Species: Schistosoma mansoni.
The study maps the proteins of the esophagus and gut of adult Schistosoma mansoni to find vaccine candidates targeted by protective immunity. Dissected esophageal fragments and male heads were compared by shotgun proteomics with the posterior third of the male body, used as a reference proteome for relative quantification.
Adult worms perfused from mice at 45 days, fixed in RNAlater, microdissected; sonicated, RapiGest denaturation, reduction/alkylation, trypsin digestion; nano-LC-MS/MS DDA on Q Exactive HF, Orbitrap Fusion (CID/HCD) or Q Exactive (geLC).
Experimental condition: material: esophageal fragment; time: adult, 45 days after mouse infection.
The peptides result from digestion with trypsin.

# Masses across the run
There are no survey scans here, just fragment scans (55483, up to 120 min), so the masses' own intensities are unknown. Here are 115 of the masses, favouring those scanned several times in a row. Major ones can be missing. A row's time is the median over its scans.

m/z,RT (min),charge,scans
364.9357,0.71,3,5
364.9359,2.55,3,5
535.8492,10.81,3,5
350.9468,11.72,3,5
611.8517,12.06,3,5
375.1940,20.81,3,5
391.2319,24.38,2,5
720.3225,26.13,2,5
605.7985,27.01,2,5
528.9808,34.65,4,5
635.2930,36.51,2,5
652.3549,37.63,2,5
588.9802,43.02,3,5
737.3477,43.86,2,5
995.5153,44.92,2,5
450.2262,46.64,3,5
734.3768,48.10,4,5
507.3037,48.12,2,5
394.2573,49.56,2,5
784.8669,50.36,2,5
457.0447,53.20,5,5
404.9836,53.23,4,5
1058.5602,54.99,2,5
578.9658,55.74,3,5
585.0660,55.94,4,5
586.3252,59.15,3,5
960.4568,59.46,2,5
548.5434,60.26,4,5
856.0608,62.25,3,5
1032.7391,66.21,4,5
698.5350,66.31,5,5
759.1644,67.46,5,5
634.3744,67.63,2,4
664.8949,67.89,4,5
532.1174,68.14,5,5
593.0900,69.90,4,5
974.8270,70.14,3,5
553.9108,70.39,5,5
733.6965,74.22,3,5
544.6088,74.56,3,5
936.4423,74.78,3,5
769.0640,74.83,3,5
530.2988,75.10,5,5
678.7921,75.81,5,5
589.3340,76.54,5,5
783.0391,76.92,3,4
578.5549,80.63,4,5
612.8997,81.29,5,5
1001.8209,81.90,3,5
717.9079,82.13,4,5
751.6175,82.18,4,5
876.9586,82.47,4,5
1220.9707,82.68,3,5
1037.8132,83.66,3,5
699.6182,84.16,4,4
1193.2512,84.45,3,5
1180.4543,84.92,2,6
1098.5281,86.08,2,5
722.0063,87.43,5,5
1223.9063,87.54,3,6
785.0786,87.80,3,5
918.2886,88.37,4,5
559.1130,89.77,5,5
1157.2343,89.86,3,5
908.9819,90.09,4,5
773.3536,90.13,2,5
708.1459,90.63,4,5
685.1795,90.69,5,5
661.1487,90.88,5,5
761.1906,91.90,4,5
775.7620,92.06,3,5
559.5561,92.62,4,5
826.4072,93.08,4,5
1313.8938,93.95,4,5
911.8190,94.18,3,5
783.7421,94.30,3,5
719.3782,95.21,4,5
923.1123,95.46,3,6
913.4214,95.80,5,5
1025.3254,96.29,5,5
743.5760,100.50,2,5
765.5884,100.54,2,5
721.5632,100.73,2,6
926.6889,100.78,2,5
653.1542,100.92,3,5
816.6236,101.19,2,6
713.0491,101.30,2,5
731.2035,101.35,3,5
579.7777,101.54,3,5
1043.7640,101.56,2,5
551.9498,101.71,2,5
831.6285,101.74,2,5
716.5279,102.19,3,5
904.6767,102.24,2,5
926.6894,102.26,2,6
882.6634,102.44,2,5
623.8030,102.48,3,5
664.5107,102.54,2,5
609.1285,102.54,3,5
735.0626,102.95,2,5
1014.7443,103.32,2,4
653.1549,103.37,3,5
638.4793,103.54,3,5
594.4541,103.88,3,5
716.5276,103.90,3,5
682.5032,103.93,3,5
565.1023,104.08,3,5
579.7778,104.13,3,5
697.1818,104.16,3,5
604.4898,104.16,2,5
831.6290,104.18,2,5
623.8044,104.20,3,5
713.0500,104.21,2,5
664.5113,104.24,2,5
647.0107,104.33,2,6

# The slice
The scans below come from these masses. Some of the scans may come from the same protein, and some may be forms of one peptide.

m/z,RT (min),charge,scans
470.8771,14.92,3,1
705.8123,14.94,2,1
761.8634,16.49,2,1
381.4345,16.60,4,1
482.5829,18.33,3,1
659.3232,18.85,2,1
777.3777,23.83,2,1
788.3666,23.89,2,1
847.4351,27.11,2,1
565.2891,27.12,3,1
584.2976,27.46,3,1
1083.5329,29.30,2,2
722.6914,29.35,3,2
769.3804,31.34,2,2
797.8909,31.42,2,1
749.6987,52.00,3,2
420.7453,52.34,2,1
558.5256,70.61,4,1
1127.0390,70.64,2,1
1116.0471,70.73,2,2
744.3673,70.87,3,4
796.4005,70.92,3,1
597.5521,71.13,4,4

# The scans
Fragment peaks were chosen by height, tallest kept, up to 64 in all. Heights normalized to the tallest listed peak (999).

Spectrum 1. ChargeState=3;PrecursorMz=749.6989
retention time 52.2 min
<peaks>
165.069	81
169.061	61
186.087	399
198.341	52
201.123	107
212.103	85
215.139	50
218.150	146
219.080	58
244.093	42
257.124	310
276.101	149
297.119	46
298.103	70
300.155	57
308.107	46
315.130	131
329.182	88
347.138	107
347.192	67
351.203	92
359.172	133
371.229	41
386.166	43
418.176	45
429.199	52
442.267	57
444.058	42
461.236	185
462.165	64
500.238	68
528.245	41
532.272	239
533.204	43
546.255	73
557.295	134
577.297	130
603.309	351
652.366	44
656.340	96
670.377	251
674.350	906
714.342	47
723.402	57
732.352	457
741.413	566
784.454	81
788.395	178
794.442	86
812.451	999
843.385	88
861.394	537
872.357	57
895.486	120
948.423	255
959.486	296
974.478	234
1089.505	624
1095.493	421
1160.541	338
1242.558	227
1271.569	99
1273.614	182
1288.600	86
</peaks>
Peak annotations:
ion	m/z
y2 +AK	218.150
y3 +E	347.192
y4 +N	461.236
y5 +A	532.272
y6 +A	603.309
y7 +E	732.352
y8 +E	861.394
y9 +L	974.478
y10 +D	1089.505
y11 +A	1160.541
y12 +Q	1288.600
b3 +KLE	371.229
b4 +A	442.267
b5 +D	557.295
b6 +L	670.377
b7 +A	741.413
b8 +A	812.451
b9 +M(ox)	959.486
b12 +QAD	1273.614
y2-NH3	201.123
y3-H2O	329.182
y7-H2O	714.342
y8-H2O	843.385
y12-NH3	1271.569
b6-H2O	652.366
b7-H2O	723.402
b8-H2O	794.442
b9-CH4SO	895.486
a8	784.454
int(AN)	186.087
int(AM(ox))	219.080
int(NE)	244.093
int(AAN)	257.124
int(M(ox)Q)	276.101
int(ADL)	300.155
int(QAD)	315.130
int(AM(ox)Q)	347.138
int(EAAN)	386.166
int(AAM(ox)Q)	418.176
int(LEAD)	429.199
int(M(ox)QAD)	462.165
Suggested sequence: KLEADLAAM(ox)QADLEEAANEAK (confident, 99%)
Source protein: Paramyosin (A0A3Q0KIP4)

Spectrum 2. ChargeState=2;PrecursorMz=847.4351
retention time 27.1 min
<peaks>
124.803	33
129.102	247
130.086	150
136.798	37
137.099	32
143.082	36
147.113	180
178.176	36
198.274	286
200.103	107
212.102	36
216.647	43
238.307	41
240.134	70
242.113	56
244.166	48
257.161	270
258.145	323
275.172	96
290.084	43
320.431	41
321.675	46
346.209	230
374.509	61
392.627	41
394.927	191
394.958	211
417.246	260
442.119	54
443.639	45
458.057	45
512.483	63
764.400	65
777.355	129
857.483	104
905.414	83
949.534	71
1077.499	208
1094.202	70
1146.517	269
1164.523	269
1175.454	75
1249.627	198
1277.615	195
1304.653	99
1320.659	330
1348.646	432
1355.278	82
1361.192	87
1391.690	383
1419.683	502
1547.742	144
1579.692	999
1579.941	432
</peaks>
Peak annotations:
ion	m/z
y1 +K	147.113
y2 +Q	275.172
y3 +A	346.209
y4 +A	417.246
b7	777.355
b8 +Q	905.414
b10 +TA	1077.499
b11 +S	1164.523
b12 +L	1277.615
b13 +A	1348.646
b14 +A	1419.683
b15 +Q	1547.742
y1-H2O	129.102
y1-NH3	130.086
y2-H2O	257.161
y2-NH3	258.145
b11-H2O	1146.517
a12	1249.627
a13	1320.659
a14	1391.690
Suggested sequence: RATEMSTQTASLAAQK (confident, 99%)
Source protein: Paramyosin (A0A3Q0KIP4)

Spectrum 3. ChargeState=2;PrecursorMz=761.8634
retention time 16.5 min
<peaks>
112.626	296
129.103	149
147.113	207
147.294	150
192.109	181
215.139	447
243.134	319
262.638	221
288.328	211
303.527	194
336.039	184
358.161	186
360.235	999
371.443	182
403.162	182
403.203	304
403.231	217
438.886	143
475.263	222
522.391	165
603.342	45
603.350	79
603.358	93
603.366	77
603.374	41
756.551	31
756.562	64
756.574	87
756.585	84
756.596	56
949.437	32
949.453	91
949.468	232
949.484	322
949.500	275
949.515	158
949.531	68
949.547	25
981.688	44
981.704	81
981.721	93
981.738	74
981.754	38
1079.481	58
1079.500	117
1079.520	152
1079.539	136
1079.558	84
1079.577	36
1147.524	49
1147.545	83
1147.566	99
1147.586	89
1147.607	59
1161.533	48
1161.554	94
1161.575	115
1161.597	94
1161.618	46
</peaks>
Peak annotations:
ion	m/z
y1 +K	147.113
y3 +GR	360.235
y4 +N(deam)	475.263
y5 +K	603.358
y9	949.484
b2 +LE	243.134
b3 +D	358.161
y1-H2O	129.103
y11-H2O	1147.545
a2	215.139
Suggested sequence: LEDSESGAMKN(deam)GRK (confident, 99%)
Source protein: Paramyosin (A0A3Q0KIP4)

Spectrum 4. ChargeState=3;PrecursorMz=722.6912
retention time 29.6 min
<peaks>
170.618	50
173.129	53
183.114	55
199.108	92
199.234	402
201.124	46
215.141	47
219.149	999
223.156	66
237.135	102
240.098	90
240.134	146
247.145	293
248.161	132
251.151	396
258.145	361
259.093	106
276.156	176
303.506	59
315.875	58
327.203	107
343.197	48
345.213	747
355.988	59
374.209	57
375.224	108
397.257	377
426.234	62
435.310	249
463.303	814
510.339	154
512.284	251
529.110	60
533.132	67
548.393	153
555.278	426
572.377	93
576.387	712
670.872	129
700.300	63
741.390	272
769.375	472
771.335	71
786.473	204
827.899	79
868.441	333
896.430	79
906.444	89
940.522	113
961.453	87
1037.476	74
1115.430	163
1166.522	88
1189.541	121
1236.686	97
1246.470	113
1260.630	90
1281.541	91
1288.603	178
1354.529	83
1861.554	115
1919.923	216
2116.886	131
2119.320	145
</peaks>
Peak annotations:
ion	m/z
y2 +EK	276.156
y3 +V	375.224
y4 +H	512.284
y6 +TQ	741.390
y15	1919.923
b2 +VF	247.145
b13(2+)	827.899
b14(2+) +H	896.430
y2-H2O	258.145
a2	219.149
Suggested sequence: VFEEIRQEQEHTQHVEK (probable, 90%)
Source protein: Paramyosin (A0A3Q0KIP4)

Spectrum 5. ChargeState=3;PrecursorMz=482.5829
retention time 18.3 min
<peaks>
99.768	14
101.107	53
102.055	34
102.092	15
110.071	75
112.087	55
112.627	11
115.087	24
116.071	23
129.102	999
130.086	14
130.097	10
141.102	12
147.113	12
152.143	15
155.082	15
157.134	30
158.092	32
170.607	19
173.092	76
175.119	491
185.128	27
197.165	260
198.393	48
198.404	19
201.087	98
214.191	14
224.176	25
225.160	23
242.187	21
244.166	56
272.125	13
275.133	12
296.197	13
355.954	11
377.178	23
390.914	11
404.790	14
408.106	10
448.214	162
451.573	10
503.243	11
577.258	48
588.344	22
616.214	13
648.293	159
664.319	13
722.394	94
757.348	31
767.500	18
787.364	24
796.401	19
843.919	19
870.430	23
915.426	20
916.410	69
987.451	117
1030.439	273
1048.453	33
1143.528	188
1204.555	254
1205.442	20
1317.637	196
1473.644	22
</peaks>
Peak annotations:
ion	m/z
y1 +R	175.119
y3 +SD	377.178
y4 +A	448.214
y5 +E	577.258
y6 +A	648.293
y11	1204.555
y12 +I	1317.637
b2 +KI	242.187
y1-NH3	158.092
y7-NH3	787.364
y8-H2O	915.426
y8-NH3	916.410
y9-NH3	987.451
b2-H2O	224.176
b2-NH3	225.160
b3-NH3	296.197
a1	101.107
a2	214.191
int(AEA)	272.125
imm. E	102.055
imm. R-NH3	112.087
Suggested sequence: KIAEAERAEASDR (confident, 99%)
Source protein: Paramyosin (A0A3Q0KIP4)

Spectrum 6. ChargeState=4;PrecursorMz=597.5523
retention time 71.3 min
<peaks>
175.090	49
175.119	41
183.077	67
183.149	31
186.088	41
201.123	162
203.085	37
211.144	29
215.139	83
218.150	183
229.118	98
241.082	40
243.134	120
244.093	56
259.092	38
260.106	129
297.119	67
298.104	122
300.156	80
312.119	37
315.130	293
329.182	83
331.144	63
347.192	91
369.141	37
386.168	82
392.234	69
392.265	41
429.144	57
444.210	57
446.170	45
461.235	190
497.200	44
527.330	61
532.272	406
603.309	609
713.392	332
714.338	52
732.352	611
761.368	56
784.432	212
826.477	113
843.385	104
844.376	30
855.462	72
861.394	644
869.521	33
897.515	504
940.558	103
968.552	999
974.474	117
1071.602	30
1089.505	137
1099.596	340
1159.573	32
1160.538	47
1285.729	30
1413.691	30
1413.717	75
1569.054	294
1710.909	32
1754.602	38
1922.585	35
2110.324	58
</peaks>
Against scan 1, this peptide measures about 140.11 Da heavier. Shared peaks include scan 1's y4, y5, y6, y7, y8, y9, y10 and y11. Moved by the same mass: that scan's b9 to 1099.596 (b10 here), b12 to 1413.717 (b13 here).
Peak annotations:
ion	m/z
y2 +AK	218.150
y3 +E	347.192
y4 +N	461.235
y5 +A	532.272
y6 +A	603.309
y7 +E	732.352
y8 +E	861.394
y9 +L	974.474
y10 +D	1089.505
y11 +A	1160.538
b4	527.330
b6 +AD	713.392
b7 +L	826.477
b8 +A	897.515
b9 +A	968.552
b10 +M	1099.596
b13 +QAD	1413.717
y2-NH3	201.123
y3-H2O	329.182
y4-NH3	444.210
y7-H2O	714.338
y8-H2O	843.385
a8	869.521
a9	940.558
a10	1071.602
int(AM-CO)	175.090
int(AN)	186.088
int(AM)	203.085
int(LE-CO)	215.139
int(DL)	229.118
int(EE-H2O)	241.082
int(LE)	243.134
int(NE)	244.093
int(EE)	259.092
int(MQ)	260.106
int(ADL)	300.156
int(QAD)	315.130
int(AMQ)	331.144
int(EAAN)	386.168
int(MQAD)	446.170
Suggested sequence: RKLEADLAAMQADLEEAANEAK (confident, 99%)
Source protein: Paramyosin (A0A3Q0KIP4)

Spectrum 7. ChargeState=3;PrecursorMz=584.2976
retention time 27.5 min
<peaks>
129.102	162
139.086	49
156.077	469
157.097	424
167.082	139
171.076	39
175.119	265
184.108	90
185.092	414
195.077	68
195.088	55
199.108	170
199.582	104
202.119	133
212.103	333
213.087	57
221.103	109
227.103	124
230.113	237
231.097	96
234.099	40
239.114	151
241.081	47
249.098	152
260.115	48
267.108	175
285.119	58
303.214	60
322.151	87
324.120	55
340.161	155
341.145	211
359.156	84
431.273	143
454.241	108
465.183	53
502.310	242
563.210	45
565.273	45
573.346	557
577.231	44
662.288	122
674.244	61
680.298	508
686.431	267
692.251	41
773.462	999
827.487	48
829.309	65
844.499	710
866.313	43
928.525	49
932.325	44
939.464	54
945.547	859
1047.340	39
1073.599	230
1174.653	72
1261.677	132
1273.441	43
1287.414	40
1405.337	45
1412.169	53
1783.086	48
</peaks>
Peak annotations:
ion	m/z
y1 +R	175.119
y2 +K	303.214
y3 +Q	431.273
y4 +A	502.310
y5 +A	573.346
y6 +L	686.431
y7 +S	773.462
y8 +A	844.499
y9 +T	945.547
y10 +Q	1073.599
y11 +T	1174.653
y12 +S	1261.677
b2 +(cam)-AT	230.113
b3 +E	359.156
b5 +MS	577.231
y9-NH3	928.525
b2-H2O	212.103
b3-H2O	341.145
a2	202.119
int(TE-H2O)	213.087
int(TE)	231.097
Suggested sequence: (cam)-ATEMSTQTASLAAQKR (likely, 70%)
Source protein: Paramyosin (A0A3Q0KIP4), if the peptide is right

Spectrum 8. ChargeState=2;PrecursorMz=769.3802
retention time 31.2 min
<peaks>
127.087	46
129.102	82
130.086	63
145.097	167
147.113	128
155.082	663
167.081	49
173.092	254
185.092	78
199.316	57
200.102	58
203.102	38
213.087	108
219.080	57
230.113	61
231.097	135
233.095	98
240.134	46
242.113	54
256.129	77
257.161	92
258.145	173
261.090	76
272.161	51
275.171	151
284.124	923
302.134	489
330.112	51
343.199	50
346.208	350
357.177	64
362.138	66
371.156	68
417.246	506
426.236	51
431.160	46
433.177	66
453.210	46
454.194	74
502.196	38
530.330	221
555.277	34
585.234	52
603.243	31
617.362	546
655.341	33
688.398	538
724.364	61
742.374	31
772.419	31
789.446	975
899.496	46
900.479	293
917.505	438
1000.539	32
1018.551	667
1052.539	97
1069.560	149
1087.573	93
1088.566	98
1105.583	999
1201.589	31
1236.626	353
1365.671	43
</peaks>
Compared with scan 2, the neutral mass is about 156.11 Da lighter. Shared peaks include that scan's y1, y2, y3 and y4.
Peak annotations:
ion	m/z
y1 +K	147.113
y2 +Q	275.171
y3 +A	346.208
y4 +A	417.246
y5 +L	530.330
y6 +S	617.362
y7 +A	688.398
y8 +T	789.446
y9 +Q	917.505
y10 +T	1018.551
y11 +S	1105.583
y12 +M	1236.626
y13 +E	1365.671
b2 +AT	173.092
b3 +E	302.134
b4 +M	433.177
y1-H2O	129.102
y1-NH3	130.086
y2-H2O	257.161
y2-NH3	258.145
y8-NH3	772.419
y9-H2O	899.496
y9-NH3	900.479
y10-H2O	1000.539
y11-H2O	1087.573
y11-NH3	1088.566
b2-H2O	155.082
b3-H2O	284.124
b5-H2O	502.196
b6-H2O	603.243
a2	145.097
int(AQ)	200.102
int(TE-CO)	203.102
int(TE-H2O)	213.087
int(MS)	219.080
int(TQ)	230.113
int(TE)	231.097
int(EM-CO)	233.095
int(EM)	261.090
int(ASL)	272.161
int(ASLA)	343.199
int(TEM)	362.138
Suggested sequence: ATEMSTQTASLAAQK (confident, 99%)
Source protein: Paramyosin (A0A3Q0KIP4)

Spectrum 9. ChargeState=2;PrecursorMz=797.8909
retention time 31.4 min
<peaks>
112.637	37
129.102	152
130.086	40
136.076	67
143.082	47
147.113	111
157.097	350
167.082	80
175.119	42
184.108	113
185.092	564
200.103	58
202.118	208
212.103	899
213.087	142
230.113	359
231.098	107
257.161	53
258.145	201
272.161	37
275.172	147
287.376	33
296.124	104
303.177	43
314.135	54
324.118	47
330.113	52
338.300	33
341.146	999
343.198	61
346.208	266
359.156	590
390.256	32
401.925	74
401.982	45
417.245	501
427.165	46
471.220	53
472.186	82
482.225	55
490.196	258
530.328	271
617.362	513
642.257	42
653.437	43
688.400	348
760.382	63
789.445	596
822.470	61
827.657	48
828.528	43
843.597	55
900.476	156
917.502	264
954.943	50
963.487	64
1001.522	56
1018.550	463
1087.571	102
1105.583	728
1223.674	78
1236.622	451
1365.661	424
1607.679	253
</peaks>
Relative to scan 8, this peptide measures about 57.02 Da heavier. Shared peaks include scan 8's y6, y7, y8, y9, y10, y11, y12 and y13. Moved by the same mass: scan 8's b2 to 230.113, b3 to 359.156, b4 to 490.196.
Peak annotations:
ion	m/z
y1 +K	147.113
y2 +Q	275.172
y3 +A	346.208
y4 +A	417.245
y5 +L	530.328
y6 +S	617.362
y7 +A	688.400
y8 +T	789.445
y9 +Q	917.502
y10 +T	1018.550
y11 +S	1105.583
y12 +M	1236.622
y13 +E	1365.661
b2 +(cam)-AT	230.113
b3 +E	359.156
b4 +M	490.196
y1-H2O	129.102
y1-NH3	130.086
y2-H2O	257.161
y2-NH3	258.145
y9-NH3	900.476
y10-NH3	1001.522
y11-H2O	1087.571
b2-H2O	212.103
b3-H2O	341.146
b4-H2O	472.186
a2	202.118
int(AA)	143.082
int(AQ)	200.103
int(TE-H2O)	213.087
int(TE)	231.098
int(ASL)	272.161
int(ASLA)	343.198
Suggested sequence: (cam)-ATEMSTQTASLAAQK (likely, 65%)
Source protein: Paramyosin (A0A3Q0KIP4), if the peptide is right

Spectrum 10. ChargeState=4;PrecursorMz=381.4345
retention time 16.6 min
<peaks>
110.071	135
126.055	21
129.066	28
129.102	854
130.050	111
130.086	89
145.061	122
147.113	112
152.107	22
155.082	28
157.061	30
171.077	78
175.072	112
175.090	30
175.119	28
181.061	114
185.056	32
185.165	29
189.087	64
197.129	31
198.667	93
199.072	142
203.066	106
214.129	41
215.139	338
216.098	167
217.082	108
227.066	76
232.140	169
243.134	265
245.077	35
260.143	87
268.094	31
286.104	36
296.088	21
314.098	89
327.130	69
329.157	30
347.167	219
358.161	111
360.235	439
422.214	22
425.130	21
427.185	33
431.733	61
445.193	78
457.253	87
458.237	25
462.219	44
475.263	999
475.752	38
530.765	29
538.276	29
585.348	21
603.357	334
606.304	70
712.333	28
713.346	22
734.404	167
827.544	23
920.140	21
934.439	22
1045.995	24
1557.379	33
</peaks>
The same neutral mass as scan 3, in a different charge state and at about the same time. Shared peaks include that scan's b2, b3, y1, y3, y4 and y5.
Peak annotations:
ion	m/z
y1 +K	147.113
y3 +GR	360.235
y4 +N(deam)	475.263
y5 +K	603.357
y6 +M	734.404
y8(2+) +GA	431.733
b2 +LE	243.134
b3 +D	358.161
b4 +S	445.193
y1-H2O	129.102
y1-NH3	130.086
y4-H2O	457.253
y4-NH3	458.237
y10-H2O(2+)	530.765
b4-H2O	427.185
a2	215.139
int(GA)	129.066
int(SG)	145.061
int(DS-CO)	175.072
int(DS-H2O)	185.056
int(SE-CO)	189.087
int(SE-H2O)	199.072
int(DS)	203.066
int(GR)	214.129
int(SGA)	216.098
int(SE)	217.082
int(ED-H2O)	227.066
int(ED)	245.077
int(MK)	260.143
int(N(deam)GR)	329.157
Suggested sequence: LEDSESGAMKN(deam)GRK (confident, 98%)
Source protein: Paramyosin (A0A3Q0KIP4)

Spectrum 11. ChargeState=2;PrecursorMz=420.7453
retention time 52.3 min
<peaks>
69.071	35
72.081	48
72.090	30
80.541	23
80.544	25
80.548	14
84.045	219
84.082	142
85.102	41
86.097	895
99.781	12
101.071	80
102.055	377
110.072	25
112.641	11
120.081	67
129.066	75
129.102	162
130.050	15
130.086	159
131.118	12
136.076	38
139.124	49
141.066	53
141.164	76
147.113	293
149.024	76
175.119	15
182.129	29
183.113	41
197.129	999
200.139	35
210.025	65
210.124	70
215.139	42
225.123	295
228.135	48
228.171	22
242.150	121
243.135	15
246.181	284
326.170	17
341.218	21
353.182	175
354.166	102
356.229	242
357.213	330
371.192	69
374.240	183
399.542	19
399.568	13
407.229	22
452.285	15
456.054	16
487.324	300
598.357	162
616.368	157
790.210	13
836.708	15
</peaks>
Peak annotations:
ion	m/z
y1 +K	147.113
y2 +V	246.181
y3 +Q	374.240
y4 +I	487.324
y5 +E	616.368
b2 +(pyro)-QL	225.123
b3 +E	354.166
y1-H2O	129.102
y1-NH3	130.086
y2-H2O	228.171
y3-H2O	356.229
y3-NH3	357.213
y5-H2O	598.357
a1	84.045
a2	197.129
a3	326.170
int(QV-CO)	200.139
int(LE-CO)	215.139
int(QV)	228.135
int(IQ)	242.150
int(LE)	243.135
int(IQV)	341.218
int(EIQ-H2O)	353.182
int(EIQ)	371.192
imm. V	72.081
imm. K-NH3	84.082
imm. L/I	86.097
imm. Q	101.071
imm. E	102.055
Suggested sequence: (pyro)-QLEIQVK (confident, 99%)
Source protein: Paramyosin (A0A3Q0KIP4)

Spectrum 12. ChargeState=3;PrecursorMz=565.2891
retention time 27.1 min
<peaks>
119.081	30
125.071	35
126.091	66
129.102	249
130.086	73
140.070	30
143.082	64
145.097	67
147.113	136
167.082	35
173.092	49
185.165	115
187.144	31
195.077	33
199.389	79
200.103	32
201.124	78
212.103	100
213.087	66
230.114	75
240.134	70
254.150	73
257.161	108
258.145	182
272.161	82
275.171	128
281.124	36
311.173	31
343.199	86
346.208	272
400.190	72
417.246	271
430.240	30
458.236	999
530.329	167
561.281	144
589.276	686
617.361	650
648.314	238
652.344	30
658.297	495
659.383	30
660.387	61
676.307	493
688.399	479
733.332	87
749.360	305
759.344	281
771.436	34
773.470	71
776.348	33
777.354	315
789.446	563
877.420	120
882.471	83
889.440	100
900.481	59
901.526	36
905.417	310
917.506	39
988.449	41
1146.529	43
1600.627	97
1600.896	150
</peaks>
Same neutral mass as scan 2, at another charge and at about the same time. The peaks in common include that scan's b7, b8, y1, y2, y3 and y4.
Peak annotations:
ion	m/z
y1 +K	147.113
y2 +Q	275.171
y3 +A	346.208
y4 +A	417.246
y5 +L	530.329
y6 +S	617.361
y7 +A	688.399
y8 +T	789.446
y9 +Q	917.506
b4	458.236
b5 +M	589.276
b6 +S	676.307
b7 +T	777.354
b8 +Q	905.417
y1-H2O	129.102
y1-NH3	130.086
y2-H2O	257.161
y2-NH3	258.145
y8-H2O	771.436
y9-NH3	900.481
b6-H2O	658.297
b7-H2O	759.344
b9-H2O	988.449
b11-H2O	1146.529
a4	430.240
a5	561.281
a6	648.314
a7	749.360
a8	877.420
int(AA)	143.082
int(AT-CO)	145.097
int(AT)	173.092
int(AQ)	200.103
int(SL)	201.124
int(TQ-H2O)	212.103
int(TQ)	230.114
int(ASL-H2O)	254.150
int(ASL)	272.161
int(ASLA)	343.199
Suggested sequence: RATEMSTQTASLAAQK (confident, 99%)
Source protein: Paramyosin (A0A3Q0KIP4)

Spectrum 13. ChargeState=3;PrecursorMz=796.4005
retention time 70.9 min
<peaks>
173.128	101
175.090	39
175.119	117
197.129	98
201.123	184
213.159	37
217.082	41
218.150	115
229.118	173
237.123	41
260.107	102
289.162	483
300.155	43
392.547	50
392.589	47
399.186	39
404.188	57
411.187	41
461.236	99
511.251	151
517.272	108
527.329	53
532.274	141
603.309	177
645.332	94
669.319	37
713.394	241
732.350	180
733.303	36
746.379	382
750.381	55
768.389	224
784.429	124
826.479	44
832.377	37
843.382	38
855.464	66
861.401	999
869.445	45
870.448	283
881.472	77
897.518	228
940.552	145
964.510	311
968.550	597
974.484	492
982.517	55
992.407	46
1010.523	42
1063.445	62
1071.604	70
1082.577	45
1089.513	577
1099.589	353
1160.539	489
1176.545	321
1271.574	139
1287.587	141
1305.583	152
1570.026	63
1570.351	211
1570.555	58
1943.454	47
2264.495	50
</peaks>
The same neutral mass as scan 6, at another charge and at about the same time. Shared peaks include that scan's y4, y5, y6, y7, y8, y9, y10 and y11.
Peak annotations:
ion	m/z
y2 +AK	218.150
y4 +NE	461.236
y5 +A	532.274
y6 +A	603.309
y7 +E	732.350
y8 +E	861.401
y9 +L	974.484
y10 +D	1089.513
y11 +A	1160.539
b4	527.329
b6 +AD	713.394
b7 +L	826.479
b8 +A	897.518
b9 +A	968.550
b10 +M	1099.589
y2-NH3	201.123
y8-H2O	843.382
y12-NH3	1271.574
b10-NH3	1082.577
a9	940.552
a10	1071.604
int(DL)	229.118
int(MQ)	260.107
int(ADL)	300.155
Suggested sequence: RKLEADLAAMQADLEEAANEAK (confident, 99%)
Source protein: Paramyosin (A0A3Q0KIP4)
Likely also present: APAGGIDSVLTVESDIDTQLDNR (3+, m/z 796.06): y1 175.119, y2 289.162, y3 404.188, y4 517.272, y5 645.332, b8 669.319, y6 746.379, b9 768.389, b10 881.472, b11 982.517, y10 1176.545

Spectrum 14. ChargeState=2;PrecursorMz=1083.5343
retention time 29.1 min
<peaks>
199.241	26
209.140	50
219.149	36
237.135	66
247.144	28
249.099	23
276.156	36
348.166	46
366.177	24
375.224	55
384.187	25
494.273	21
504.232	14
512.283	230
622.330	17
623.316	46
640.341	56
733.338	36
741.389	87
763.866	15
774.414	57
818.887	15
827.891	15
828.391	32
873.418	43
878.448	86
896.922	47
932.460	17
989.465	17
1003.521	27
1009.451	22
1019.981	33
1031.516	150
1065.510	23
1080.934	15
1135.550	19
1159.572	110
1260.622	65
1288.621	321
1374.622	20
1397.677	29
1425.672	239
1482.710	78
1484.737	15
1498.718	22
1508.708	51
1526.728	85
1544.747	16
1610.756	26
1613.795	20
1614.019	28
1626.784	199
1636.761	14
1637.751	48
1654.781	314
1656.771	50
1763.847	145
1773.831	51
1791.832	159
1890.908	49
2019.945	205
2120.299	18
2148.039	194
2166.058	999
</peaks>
Same neutral mass as scan 4, in a different charge state and at about the same time. Shared peaks include that scan's b2, b13(2+), y2, y3, y4 and y6.
Peak annotations:
ion	m/z
y2 +EK	276.156
y3 +V	375.224
y4 +H	512.283
y5 +Q	640.341
y6 +T	741.389
y7 +H	878.448
y9 +QE	1135.550
b2 +VF	247.144
b6	774.414
b8 +QE	1031.516
b9 +Q	1159.572
b10 +E	1288.621
b11 +H	1425.672
b12 +T	1526.728
b12(2+)	763.866
b13 +Q	1654.781
b13(2+)	827.891
b14 +H	1791.832
b15 +V	1890.908
b16 +E	2019.945
y4-H2O	494.273
y5-H2O	622.330
y5-NH3	623.316
b12-H2O	1508.708
b13-H2O	1636.761
b13-NH3	1637.751
b13-H2O(2+)	818.887
b14-H2O	1773.831
a2	219.149
a8	1003.521
a10	1260.622
a11	1397.677
a13	1626.784
a14	1763.847
precursor	2166.058
int(HV-CO)	209.140
int(HV)	237.135
int(HVE-H2O)	348.166
int(HVE)	366.177
int(HTQH)	504.232
Suggested sequence: VFEEIRQEQEHTQHVEK (confident, 99%)
Source protein: Paramyosin (A0A3Q0KIP4)

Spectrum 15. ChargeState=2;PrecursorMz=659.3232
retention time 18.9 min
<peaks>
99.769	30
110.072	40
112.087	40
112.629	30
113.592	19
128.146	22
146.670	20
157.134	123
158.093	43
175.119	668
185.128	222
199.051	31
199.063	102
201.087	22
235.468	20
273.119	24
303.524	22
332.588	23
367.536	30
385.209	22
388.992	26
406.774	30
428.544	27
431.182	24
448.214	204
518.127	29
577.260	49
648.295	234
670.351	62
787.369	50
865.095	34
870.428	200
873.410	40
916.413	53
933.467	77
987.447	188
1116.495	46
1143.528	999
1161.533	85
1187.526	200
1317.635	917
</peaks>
Compared with scan 5, the neutral mass is about 128.10 Da lighter. Recurring here: that scan's y1, y4, y5 and y6.
Peak annotations:
ion	m/z
y1 +R	175.119
y4 +ASD	448.214
y5 +E	577.260
y6 +A	648.295
b2 +IA	185.128
b4 +EA	385.209
b6 +ER	670.351
b8 +AE	870.428
b11 +ASD	1143.528
y1-NH3	158.093
y2-NH3	273.119
y7-NH3	787.369
y8-NH3	916.413
y9-NH3	987.447
y10-NH3	1116.495
y11-NH3	1187.526
a2	157.134
precursor	1317.635
int(AE)	201.087
imm. R-NH3	112.087
Suggested sequence: IAEAERAEASDR (confident, 99%)
Source protein: Paramyosin (A0A3Q0KIP4)

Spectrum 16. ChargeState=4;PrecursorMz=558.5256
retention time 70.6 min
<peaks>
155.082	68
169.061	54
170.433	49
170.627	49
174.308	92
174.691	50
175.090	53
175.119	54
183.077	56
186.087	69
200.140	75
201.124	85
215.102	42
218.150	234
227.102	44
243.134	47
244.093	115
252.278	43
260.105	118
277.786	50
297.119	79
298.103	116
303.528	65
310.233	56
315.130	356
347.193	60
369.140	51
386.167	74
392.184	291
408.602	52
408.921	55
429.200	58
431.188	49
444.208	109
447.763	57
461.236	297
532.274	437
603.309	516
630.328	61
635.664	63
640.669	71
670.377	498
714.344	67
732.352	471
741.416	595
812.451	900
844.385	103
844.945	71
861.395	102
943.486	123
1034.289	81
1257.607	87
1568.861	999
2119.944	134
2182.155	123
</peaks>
Against scan 1, this peptide measures about 16.00 Da lighter. The peaks in common include that scan's b8, y2, y3, y4, y5, y6, y7 and y8. Shifted by that mass: that scan's b9 to 943.486, b12 to 1257.607.
Peak annotations:
ion	m/z
y2 +AK	218.150
y3 +E	347.193
y4 +N	461.236
y5 +A	532.274
y6 +A	603.309
y7 +E	732.352
y8 +E	861.395
b6	670.377
b7 +A	741.416
b8 +A	812.451
b9 +M	943.486
b12 +QAD	1257.607
y2-H2O	200.140
y2-NH3	201.124
y4-NH3	444.208
y7-H2O	714.344
int(AN)	186.087
int(LE)	243.134
int(NE)	244.093
int(MQ)	260.105
int(QAD)	315.130
int(EAAN)	386.167
int(LEAD)	429.200
Suggested sequence: KLEADLAAMQADLEEAANEAK (confident, 99%)
Source protein: Paramyosin (A0A3Q0KIP4)

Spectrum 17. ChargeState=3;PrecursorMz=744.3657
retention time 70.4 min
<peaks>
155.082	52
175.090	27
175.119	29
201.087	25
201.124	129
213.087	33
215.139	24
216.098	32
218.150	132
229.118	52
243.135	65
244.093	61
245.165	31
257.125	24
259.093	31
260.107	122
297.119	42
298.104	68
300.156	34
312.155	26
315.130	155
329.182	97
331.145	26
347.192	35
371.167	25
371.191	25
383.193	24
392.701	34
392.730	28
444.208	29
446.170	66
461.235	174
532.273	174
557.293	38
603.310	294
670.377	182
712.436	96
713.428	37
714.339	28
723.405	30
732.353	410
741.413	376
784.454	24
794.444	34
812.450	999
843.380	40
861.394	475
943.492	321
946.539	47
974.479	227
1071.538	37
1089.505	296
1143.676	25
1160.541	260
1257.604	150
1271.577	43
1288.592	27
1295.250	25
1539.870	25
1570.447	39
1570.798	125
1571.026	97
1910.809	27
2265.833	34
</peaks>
Same neutral mass as scan 16, in a different charge state and at about the same time. Recurring here: that scan's b12, y2, y3, y4, y5, y6, y7 and y8.
Peak annotations:
ion	m/z
y2 +AK	218.150
y3 +E	347.192
y4 +N	461.235
y5 +A	532.273
y6 +A	603.310
y7 +E	732.353
y8 +E	861.394
y9 +L	974.479
y10 +D	1089.505
y11 +A	1160.541
y12 +Q	1288.592
b5	557.293
b6 +L	670.377
b7 +A	741.413
b8 +A	812.450
b9 +M	943.492
b12 +QAD	1257.604
y2-NH3	201.124
y3-H2O	329.182
y4-NH3	444.208
y7-H2O	714.339
y8-H2O	843.380
y12-NH3	1271.577
b7-H2O	723.405
b8-H2O	794.444
a8	784.454
int(EA)	201.087
int(LE-CO)	215.139
int(NE-CO)	216.098
int(DL)	229.118
int(LE)	243.135
int(NE)	244.093
int(AAN)	257.125
int(EE)	259.093
int(MQ)	260.107
int(ADL)	300.156
int(QAD)	315.130
int(AMQ)	331.145
int(ADLA)	371.191
int(MQAD)	446.170
Suggested sequence: KLEADLAAMQADLEEAANEAK (confident, 99%)
Source protein: Paramyosin (A0A3Q0KIP4)

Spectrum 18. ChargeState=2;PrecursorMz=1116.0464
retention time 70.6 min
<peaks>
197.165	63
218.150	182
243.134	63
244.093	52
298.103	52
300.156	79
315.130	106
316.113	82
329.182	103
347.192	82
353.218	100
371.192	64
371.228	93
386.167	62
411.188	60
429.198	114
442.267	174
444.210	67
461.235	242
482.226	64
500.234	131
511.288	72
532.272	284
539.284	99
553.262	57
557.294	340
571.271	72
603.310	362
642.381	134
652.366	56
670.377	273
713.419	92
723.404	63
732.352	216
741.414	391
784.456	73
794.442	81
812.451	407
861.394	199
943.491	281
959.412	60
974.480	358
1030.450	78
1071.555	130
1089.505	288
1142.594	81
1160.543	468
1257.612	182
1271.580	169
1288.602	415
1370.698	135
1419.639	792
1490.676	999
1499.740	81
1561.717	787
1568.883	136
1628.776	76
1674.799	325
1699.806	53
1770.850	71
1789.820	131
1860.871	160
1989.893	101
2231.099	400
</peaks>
Same neutral mass as scan 17, in a different charge state and at about the same time. The peaks in common include that scan's y5, y6, y7, y8, y9, y10, y11 and y12.
Peak annotations:
ion	m/z
y2 +AK	218.150
y3 +E	347.192
y4 +N	461.235
y5 +A	532.272
y6 +A	603.310
y7 +E	732.352
y8 +E	861.394
y9 +L	974.480
y10 +D	1089.505
y11 +A	1160.543
y12 +Q	1288.602
y13 +M	1419.639
y14 +A	1490.676
y15 +A	1561.717
y16 +L	1674.799
y17 +D	1789.820
y18 +A	1860.871
y19 +E	1989.893
b3 +KLE	371.228
b4 +A	442.267
b5 +D	557.294
b6 +L	670.377
b7 +A	741.414
b8 +A	812.451
b9 +M	943.491
b10 +Q	1071.555
b11 +A	1142.594
b12 +D	1257.612
b13 +L	1370.698
b14 +E	1499.740
b15 +E	1628.776
b16 +A	1699.806
b17 +A	1770.850
y3-H2O	329.182
y4-NH3	444.210
y12-NH3	1271.580
b3-H2O	353.218
b5-H2O	539.284
b6-H2O	652.366
b7-H2O	723.404
b8-H2O	794.442
a6	642.381
a7	713.419
a8	784.456
precursor	2231.099
int(LE)	243.134
int(NE)	244.093
int(EAD-H2O)	298.103
int(ADL)	300.156
int(QAD)	315.130
int(EAD)	316.113
int(ADLA)	371.192
int(EAAN)	386.167
int(LEAD)	429.198
Suggested sequence: KLEADLAAMQADLEEAANEAK (confident, 99%)
Source protein: Paramyosin (A0A3Q0KIP4)

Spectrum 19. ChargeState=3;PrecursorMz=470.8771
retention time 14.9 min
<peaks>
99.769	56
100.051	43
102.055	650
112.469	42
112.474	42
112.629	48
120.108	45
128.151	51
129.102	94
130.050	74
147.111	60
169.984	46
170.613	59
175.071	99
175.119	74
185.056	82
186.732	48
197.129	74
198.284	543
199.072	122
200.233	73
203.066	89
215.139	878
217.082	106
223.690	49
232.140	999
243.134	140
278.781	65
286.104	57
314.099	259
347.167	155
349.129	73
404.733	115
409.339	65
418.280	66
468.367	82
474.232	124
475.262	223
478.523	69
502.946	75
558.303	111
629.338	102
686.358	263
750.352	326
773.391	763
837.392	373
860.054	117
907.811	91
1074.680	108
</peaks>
Peak annotations:
ion	m/z
y1 +R	175.119
y2 +G	232.140
y3 +N(deam)	347.167
y4 +K	475.262
y7 +GAM(ox)	750.352
y8 +S	837.392
b2 +LE	243.134
y5-CH4SO	558.303
y6-CH4SO	629.338
y7-CH4SO	686.358
y8-CH4SO	773.391
a2	215.139
imm. E	102.055
Suggested sequence: LEDSESGAM(ox)KN(deam)GR (confident, 99%)
Source protein: Paramyosin (A0A3Q0KIP4)

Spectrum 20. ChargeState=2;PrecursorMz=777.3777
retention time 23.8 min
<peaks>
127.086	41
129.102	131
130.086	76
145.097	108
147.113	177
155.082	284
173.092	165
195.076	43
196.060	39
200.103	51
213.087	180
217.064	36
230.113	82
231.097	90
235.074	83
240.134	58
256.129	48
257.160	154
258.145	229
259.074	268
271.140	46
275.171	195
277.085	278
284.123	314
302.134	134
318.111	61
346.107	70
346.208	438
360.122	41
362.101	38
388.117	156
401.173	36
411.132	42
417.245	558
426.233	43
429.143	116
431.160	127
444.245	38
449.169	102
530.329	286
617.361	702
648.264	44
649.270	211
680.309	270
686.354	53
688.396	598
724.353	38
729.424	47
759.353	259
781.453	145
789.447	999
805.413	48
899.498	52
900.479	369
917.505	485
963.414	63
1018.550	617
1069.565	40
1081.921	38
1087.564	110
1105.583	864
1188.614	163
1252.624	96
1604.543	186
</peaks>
Relative to scan 8, the neutral mass is about 16.00 Da heavier. Shared peaks include scan 8's y4, y5, y6, y7, y8, y9, y10 and y11. Shifted by that mass: scan 8's b4 to 449.169, y12 to 1252.624.
Peak annotations:
ion	m/z
y1 +K	147.113
y2 +Q	275.171
y3 +A	346.208
y4 +A	417.245
y5 +L	530.329
y6 +S	617.361
y7 +A	688.396
y8 +T	789.447
y9 +Q	917.505
y10 +T	1018.550
y11 +S	1105.583
y12 +M(ox)	1252.624
b2 +AT	173.092
b3 +E	302.134
b4 +M(ox)	449.169
y1-H2O	129.102
y1-NH3	130.086
y2-H2O	257.160
y2-NH3	258.145
y9-H2O	899.498
y9-NH3	900.479
y11-H2O	1087.564
y12-CH4SO	1188.614
b2-H2O	155.082
b3-H2O	284.123
b4-H2O	431.160
a2	145.097
int(AQ)	200.103
int(TE-H2O)	213.087
int(M(ox)S-H2O)	217.064
int(TQ)	230.113
int(TE)	231.097
int(M(ox)S)	235.074
int(EM(ox)-H2O)	259.074
int(AAQ)	271.140
int(EM(ox))	277.085
Suggested sequence: ATEM(ox)STQTASLAAQK (confident, 99%)
Source protein: Paramyosin (A0A3Q0KIP4)

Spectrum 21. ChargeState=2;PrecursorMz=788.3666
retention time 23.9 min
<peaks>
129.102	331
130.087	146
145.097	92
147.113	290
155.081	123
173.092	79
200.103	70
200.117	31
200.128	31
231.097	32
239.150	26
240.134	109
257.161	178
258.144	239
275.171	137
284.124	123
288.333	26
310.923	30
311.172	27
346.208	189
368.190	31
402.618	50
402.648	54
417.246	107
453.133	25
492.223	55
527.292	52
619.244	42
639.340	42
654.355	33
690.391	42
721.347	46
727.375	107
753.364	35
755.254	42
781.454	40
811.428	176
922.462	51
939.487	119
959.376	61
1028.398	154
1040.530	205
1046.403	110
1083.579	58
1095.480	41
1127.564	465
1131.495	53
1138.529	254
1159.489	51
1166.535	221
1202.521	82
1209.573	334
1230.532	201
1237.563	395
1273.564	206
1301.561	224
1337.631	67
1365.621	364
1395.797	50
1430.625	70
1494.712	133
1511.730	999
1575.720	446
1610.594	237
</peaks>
Peak annotations: no assignments
Suggested sequence: not identified

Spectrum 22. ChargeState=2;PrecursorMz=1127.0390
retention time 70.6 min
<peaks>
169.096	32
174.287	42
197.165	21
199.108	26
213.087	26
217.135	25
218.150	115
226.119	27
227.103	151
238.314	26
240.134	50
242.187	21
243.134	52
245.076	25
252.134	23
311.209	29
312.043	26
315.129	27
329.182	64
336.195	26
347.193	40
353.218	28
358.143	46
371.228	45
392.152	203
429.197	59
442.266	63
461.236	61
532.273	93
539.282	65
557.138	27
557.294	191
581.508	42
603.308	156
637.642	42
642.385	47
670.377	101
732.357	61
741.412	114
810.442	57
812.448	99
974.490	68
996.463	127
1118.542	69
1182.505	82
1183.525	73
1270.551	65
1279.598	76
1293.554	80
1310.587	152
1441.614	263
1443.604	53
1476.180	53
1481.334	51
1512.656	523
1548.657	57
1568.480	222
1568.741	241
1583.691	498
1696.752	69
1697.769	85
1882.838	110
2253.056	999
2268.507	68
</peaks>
Relative to scan 18, the neutral mass is about 21.99 Da heavier. Recurring here: scan 18's b8, y2, y3, y4, y5, y6, y7 and y9. Shifted by that mass: scan 18's b12 to 1279.598, y12 to 1310.587, y13 to 1441.614, y14 to 1512.656, y15 to 1583.691.
Peak annotations:
ion	m/z
y2 +AK	218.150
y3 +E	347.193
y4 +N	461.236
y5 +A	532.273
y6 +A	603.308
y7 +E	732.357
y9 +LE	974.490
y12 +QAD(na)	1310.587
y13 +M	1441.614
y14 +A	1512.656
y15 +A	1583.691
y18 +ADL	1882.838
b2 +KL	242.187
b3 +E	371.228
b4 +A	442.266
b5 +D	557.294
b6 +L	670.377
b7 +A	741.412
b8 +A	812.448
b12	1279.598
y3-H2O	329.182
y12-NH3	1293.554
b3-H2O	353.218
b5-H2O	539.282
a6	642.385
precursor-NH3(2+)	1118.542
precursor	2253.056
int(LE)	243.134
int(ANE)	315.129
int(LEAD)	429.197
Suggested sequence: KLEADLAAMQADLEEAANEAK + a sodium ion in place of a proton (+21.982 Da) (site open) (probable, 90%)
Source protein: Paramyosin (A0A3Q0KIP4)

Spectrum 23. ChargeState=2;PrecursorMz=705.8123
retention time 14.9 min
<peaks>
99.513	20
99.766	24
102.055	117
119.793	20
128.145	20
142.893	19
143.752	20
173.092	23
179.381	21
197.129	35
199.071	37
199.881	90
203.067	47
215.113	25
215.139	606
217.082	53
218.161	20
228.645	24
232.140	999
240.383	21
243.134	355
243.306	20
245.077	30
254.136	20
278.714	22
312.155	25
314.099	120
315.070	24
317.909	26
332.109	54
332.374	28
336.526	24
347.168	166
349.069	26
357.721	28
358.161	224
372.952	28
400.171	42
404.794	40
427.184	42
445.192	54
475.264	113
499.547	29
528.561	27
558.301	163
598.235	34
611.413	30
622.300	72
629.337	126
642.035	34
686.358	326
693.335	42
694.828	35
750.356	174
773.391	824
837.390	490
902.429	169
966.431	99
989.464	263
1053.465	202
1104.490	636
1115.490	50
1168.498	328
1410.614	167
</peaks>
The same neutral mass as scan 19, at another charge and at about the same time. Recurring here: that scan's b2, y2, y3, y4, y7 and y8.
Peak annotations:
ion	m/z
y2 +GR	232.140
y3 +N(deam)	347.168
y4 +K	475.264
y5 +M(ox)	622.300
y6 +A	693.335
y7 +G	750.356
y8 +S	837.390
y9 +E	966.431
y10 +S	1053.465
y11 +D	1168.498
b2 +LE	243.134
b3 +D	358.161
b4 +S	445.192
y2-NH3	215.113
y5-CH4SO	558.301
y6-CH4SO	629.337
y7-CH4SO	686.358
y8-CH4SO	773.391
y9-CH4SO	902.429
y10-CH4SO	989.464
y11-CH4SO	1104.490
b4-H2O	427.184
b11-CH4SO	1115.490
a2	215.139
precursor	1410.614
int(SE-H2O)	199.071
int(DS)	203.067
int(SE)	217.082
int(ED)	245.077
int(EDS-H2O)	314.099
int(EDS)	332.109
imm. E	102.055
Suggested sequence: LEDSESGAM(ox)KN(deam)GR (confident, 99%)
Source protein: Paramyosin (A0A3Q0KIP4)

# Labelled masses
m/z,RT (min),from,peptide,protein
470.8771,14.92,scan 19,LEDSESGAM(ox)KN(deam)GR,Paramyosin (A0A3Q0KIP4)
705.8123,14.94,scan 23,LEDSESGAM(ox)KN(deam)GR,Paramyosin (A0A3Q0KIP4)
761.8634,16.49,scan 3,LEDSESGAMKN(deam)GRK,Paramyosin (A0A3Q0KIP4)
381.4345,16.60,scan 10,LEDSESGAMKN(deam)GRK,Paramyosin (A0A3Q0KIP4)
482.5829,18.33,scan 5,KIAEAERAEASDR,Paramyosin (A0A3Q0KIP4)
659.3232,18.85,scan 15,IAEAERAEASDR,Paramyosin (A0A3Q0KIP4)
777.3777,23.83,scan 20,ATEM(ox)STQTASLAAQK,Paramyosin (A0A3Q0KIP4)
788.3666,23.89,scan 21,unknown,-
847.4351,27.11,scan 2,RATEMSTQTASLAAQK,Paramyosin (A0A3Q0KIP4)
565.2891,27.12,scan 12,RATEMSTQTASLAAQK,Paramyosin (A0A3Q0KIP4)
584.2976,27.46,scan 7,(cam)-ATEMSTQTASLAAQKR (uncertain),"Paramyosin (A0A3Q0KIP4), if the peptide is right"
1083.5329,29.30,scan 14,VFEEIRQEQEHTQHVEK,Paramyosin (A0A3Q0KIP4)
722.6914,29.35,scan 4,VFEEIRQEQEHTQHVEK,Paramyosin (A0A3Q0KIP4)
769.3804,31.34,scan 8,ATEMSTQTASLAAQK,Paramyosin (A0A3Q0KIP4)
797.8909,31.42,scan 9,(cam)-ATEMSTQTASLAAQK (uncertain),"Paramyosin (A0A3Q0KIP4), if the peptide is right"
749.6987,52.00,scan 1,KLEADLAAM(ox)QADLEEAANEAK,Paramyosin (A0A3Q0KIP4)
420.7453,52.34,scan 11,(pyro)-QLEIQVK,Paramyosin (A0A3Q0KIP4)
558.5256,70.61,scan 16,KLEADLAAMQADLEEAANEAK,Paramyosin (A0A3Q0KIP4)
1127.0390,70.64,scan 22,KLEADLAAMQADLEEAANEAK with a sodium ion in place of a proton (+21.982 Da); the site is not settled,Paramyosin (A0A3Q0KIP4)
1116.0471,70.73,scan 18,KLEADLAAMQADLEEAANEAK,Paramyosin (A0A3Q0KIP4)
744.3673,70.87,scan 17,KLEADLAAMQADLEEAANEAK,Paramyosin (A0A3Q0KIP4)
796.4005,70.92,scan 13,RKLEADLAAMQADLEEAANEAK,Paramyosin (A0A3Q0KIP4)
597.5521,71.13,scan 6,RKLEADLAAMQADLEEAANEAK,Paramyosin (A0A3Q0KIP4)

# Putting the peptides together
- Scans 1, 2, 3, 4, 5, 6, 8, 10, 11, 12, 13, 14, 15, 16, 17, 18, 19, 20, 22 and 23: 10 peptides of Paramyosin (A0A3Q0KIP4). These scans cover residues 1686-1735, 1751-1767, 1771-1777 and 1783-1796 of its 1946 residues. Scans 7 and 9 may belong here too.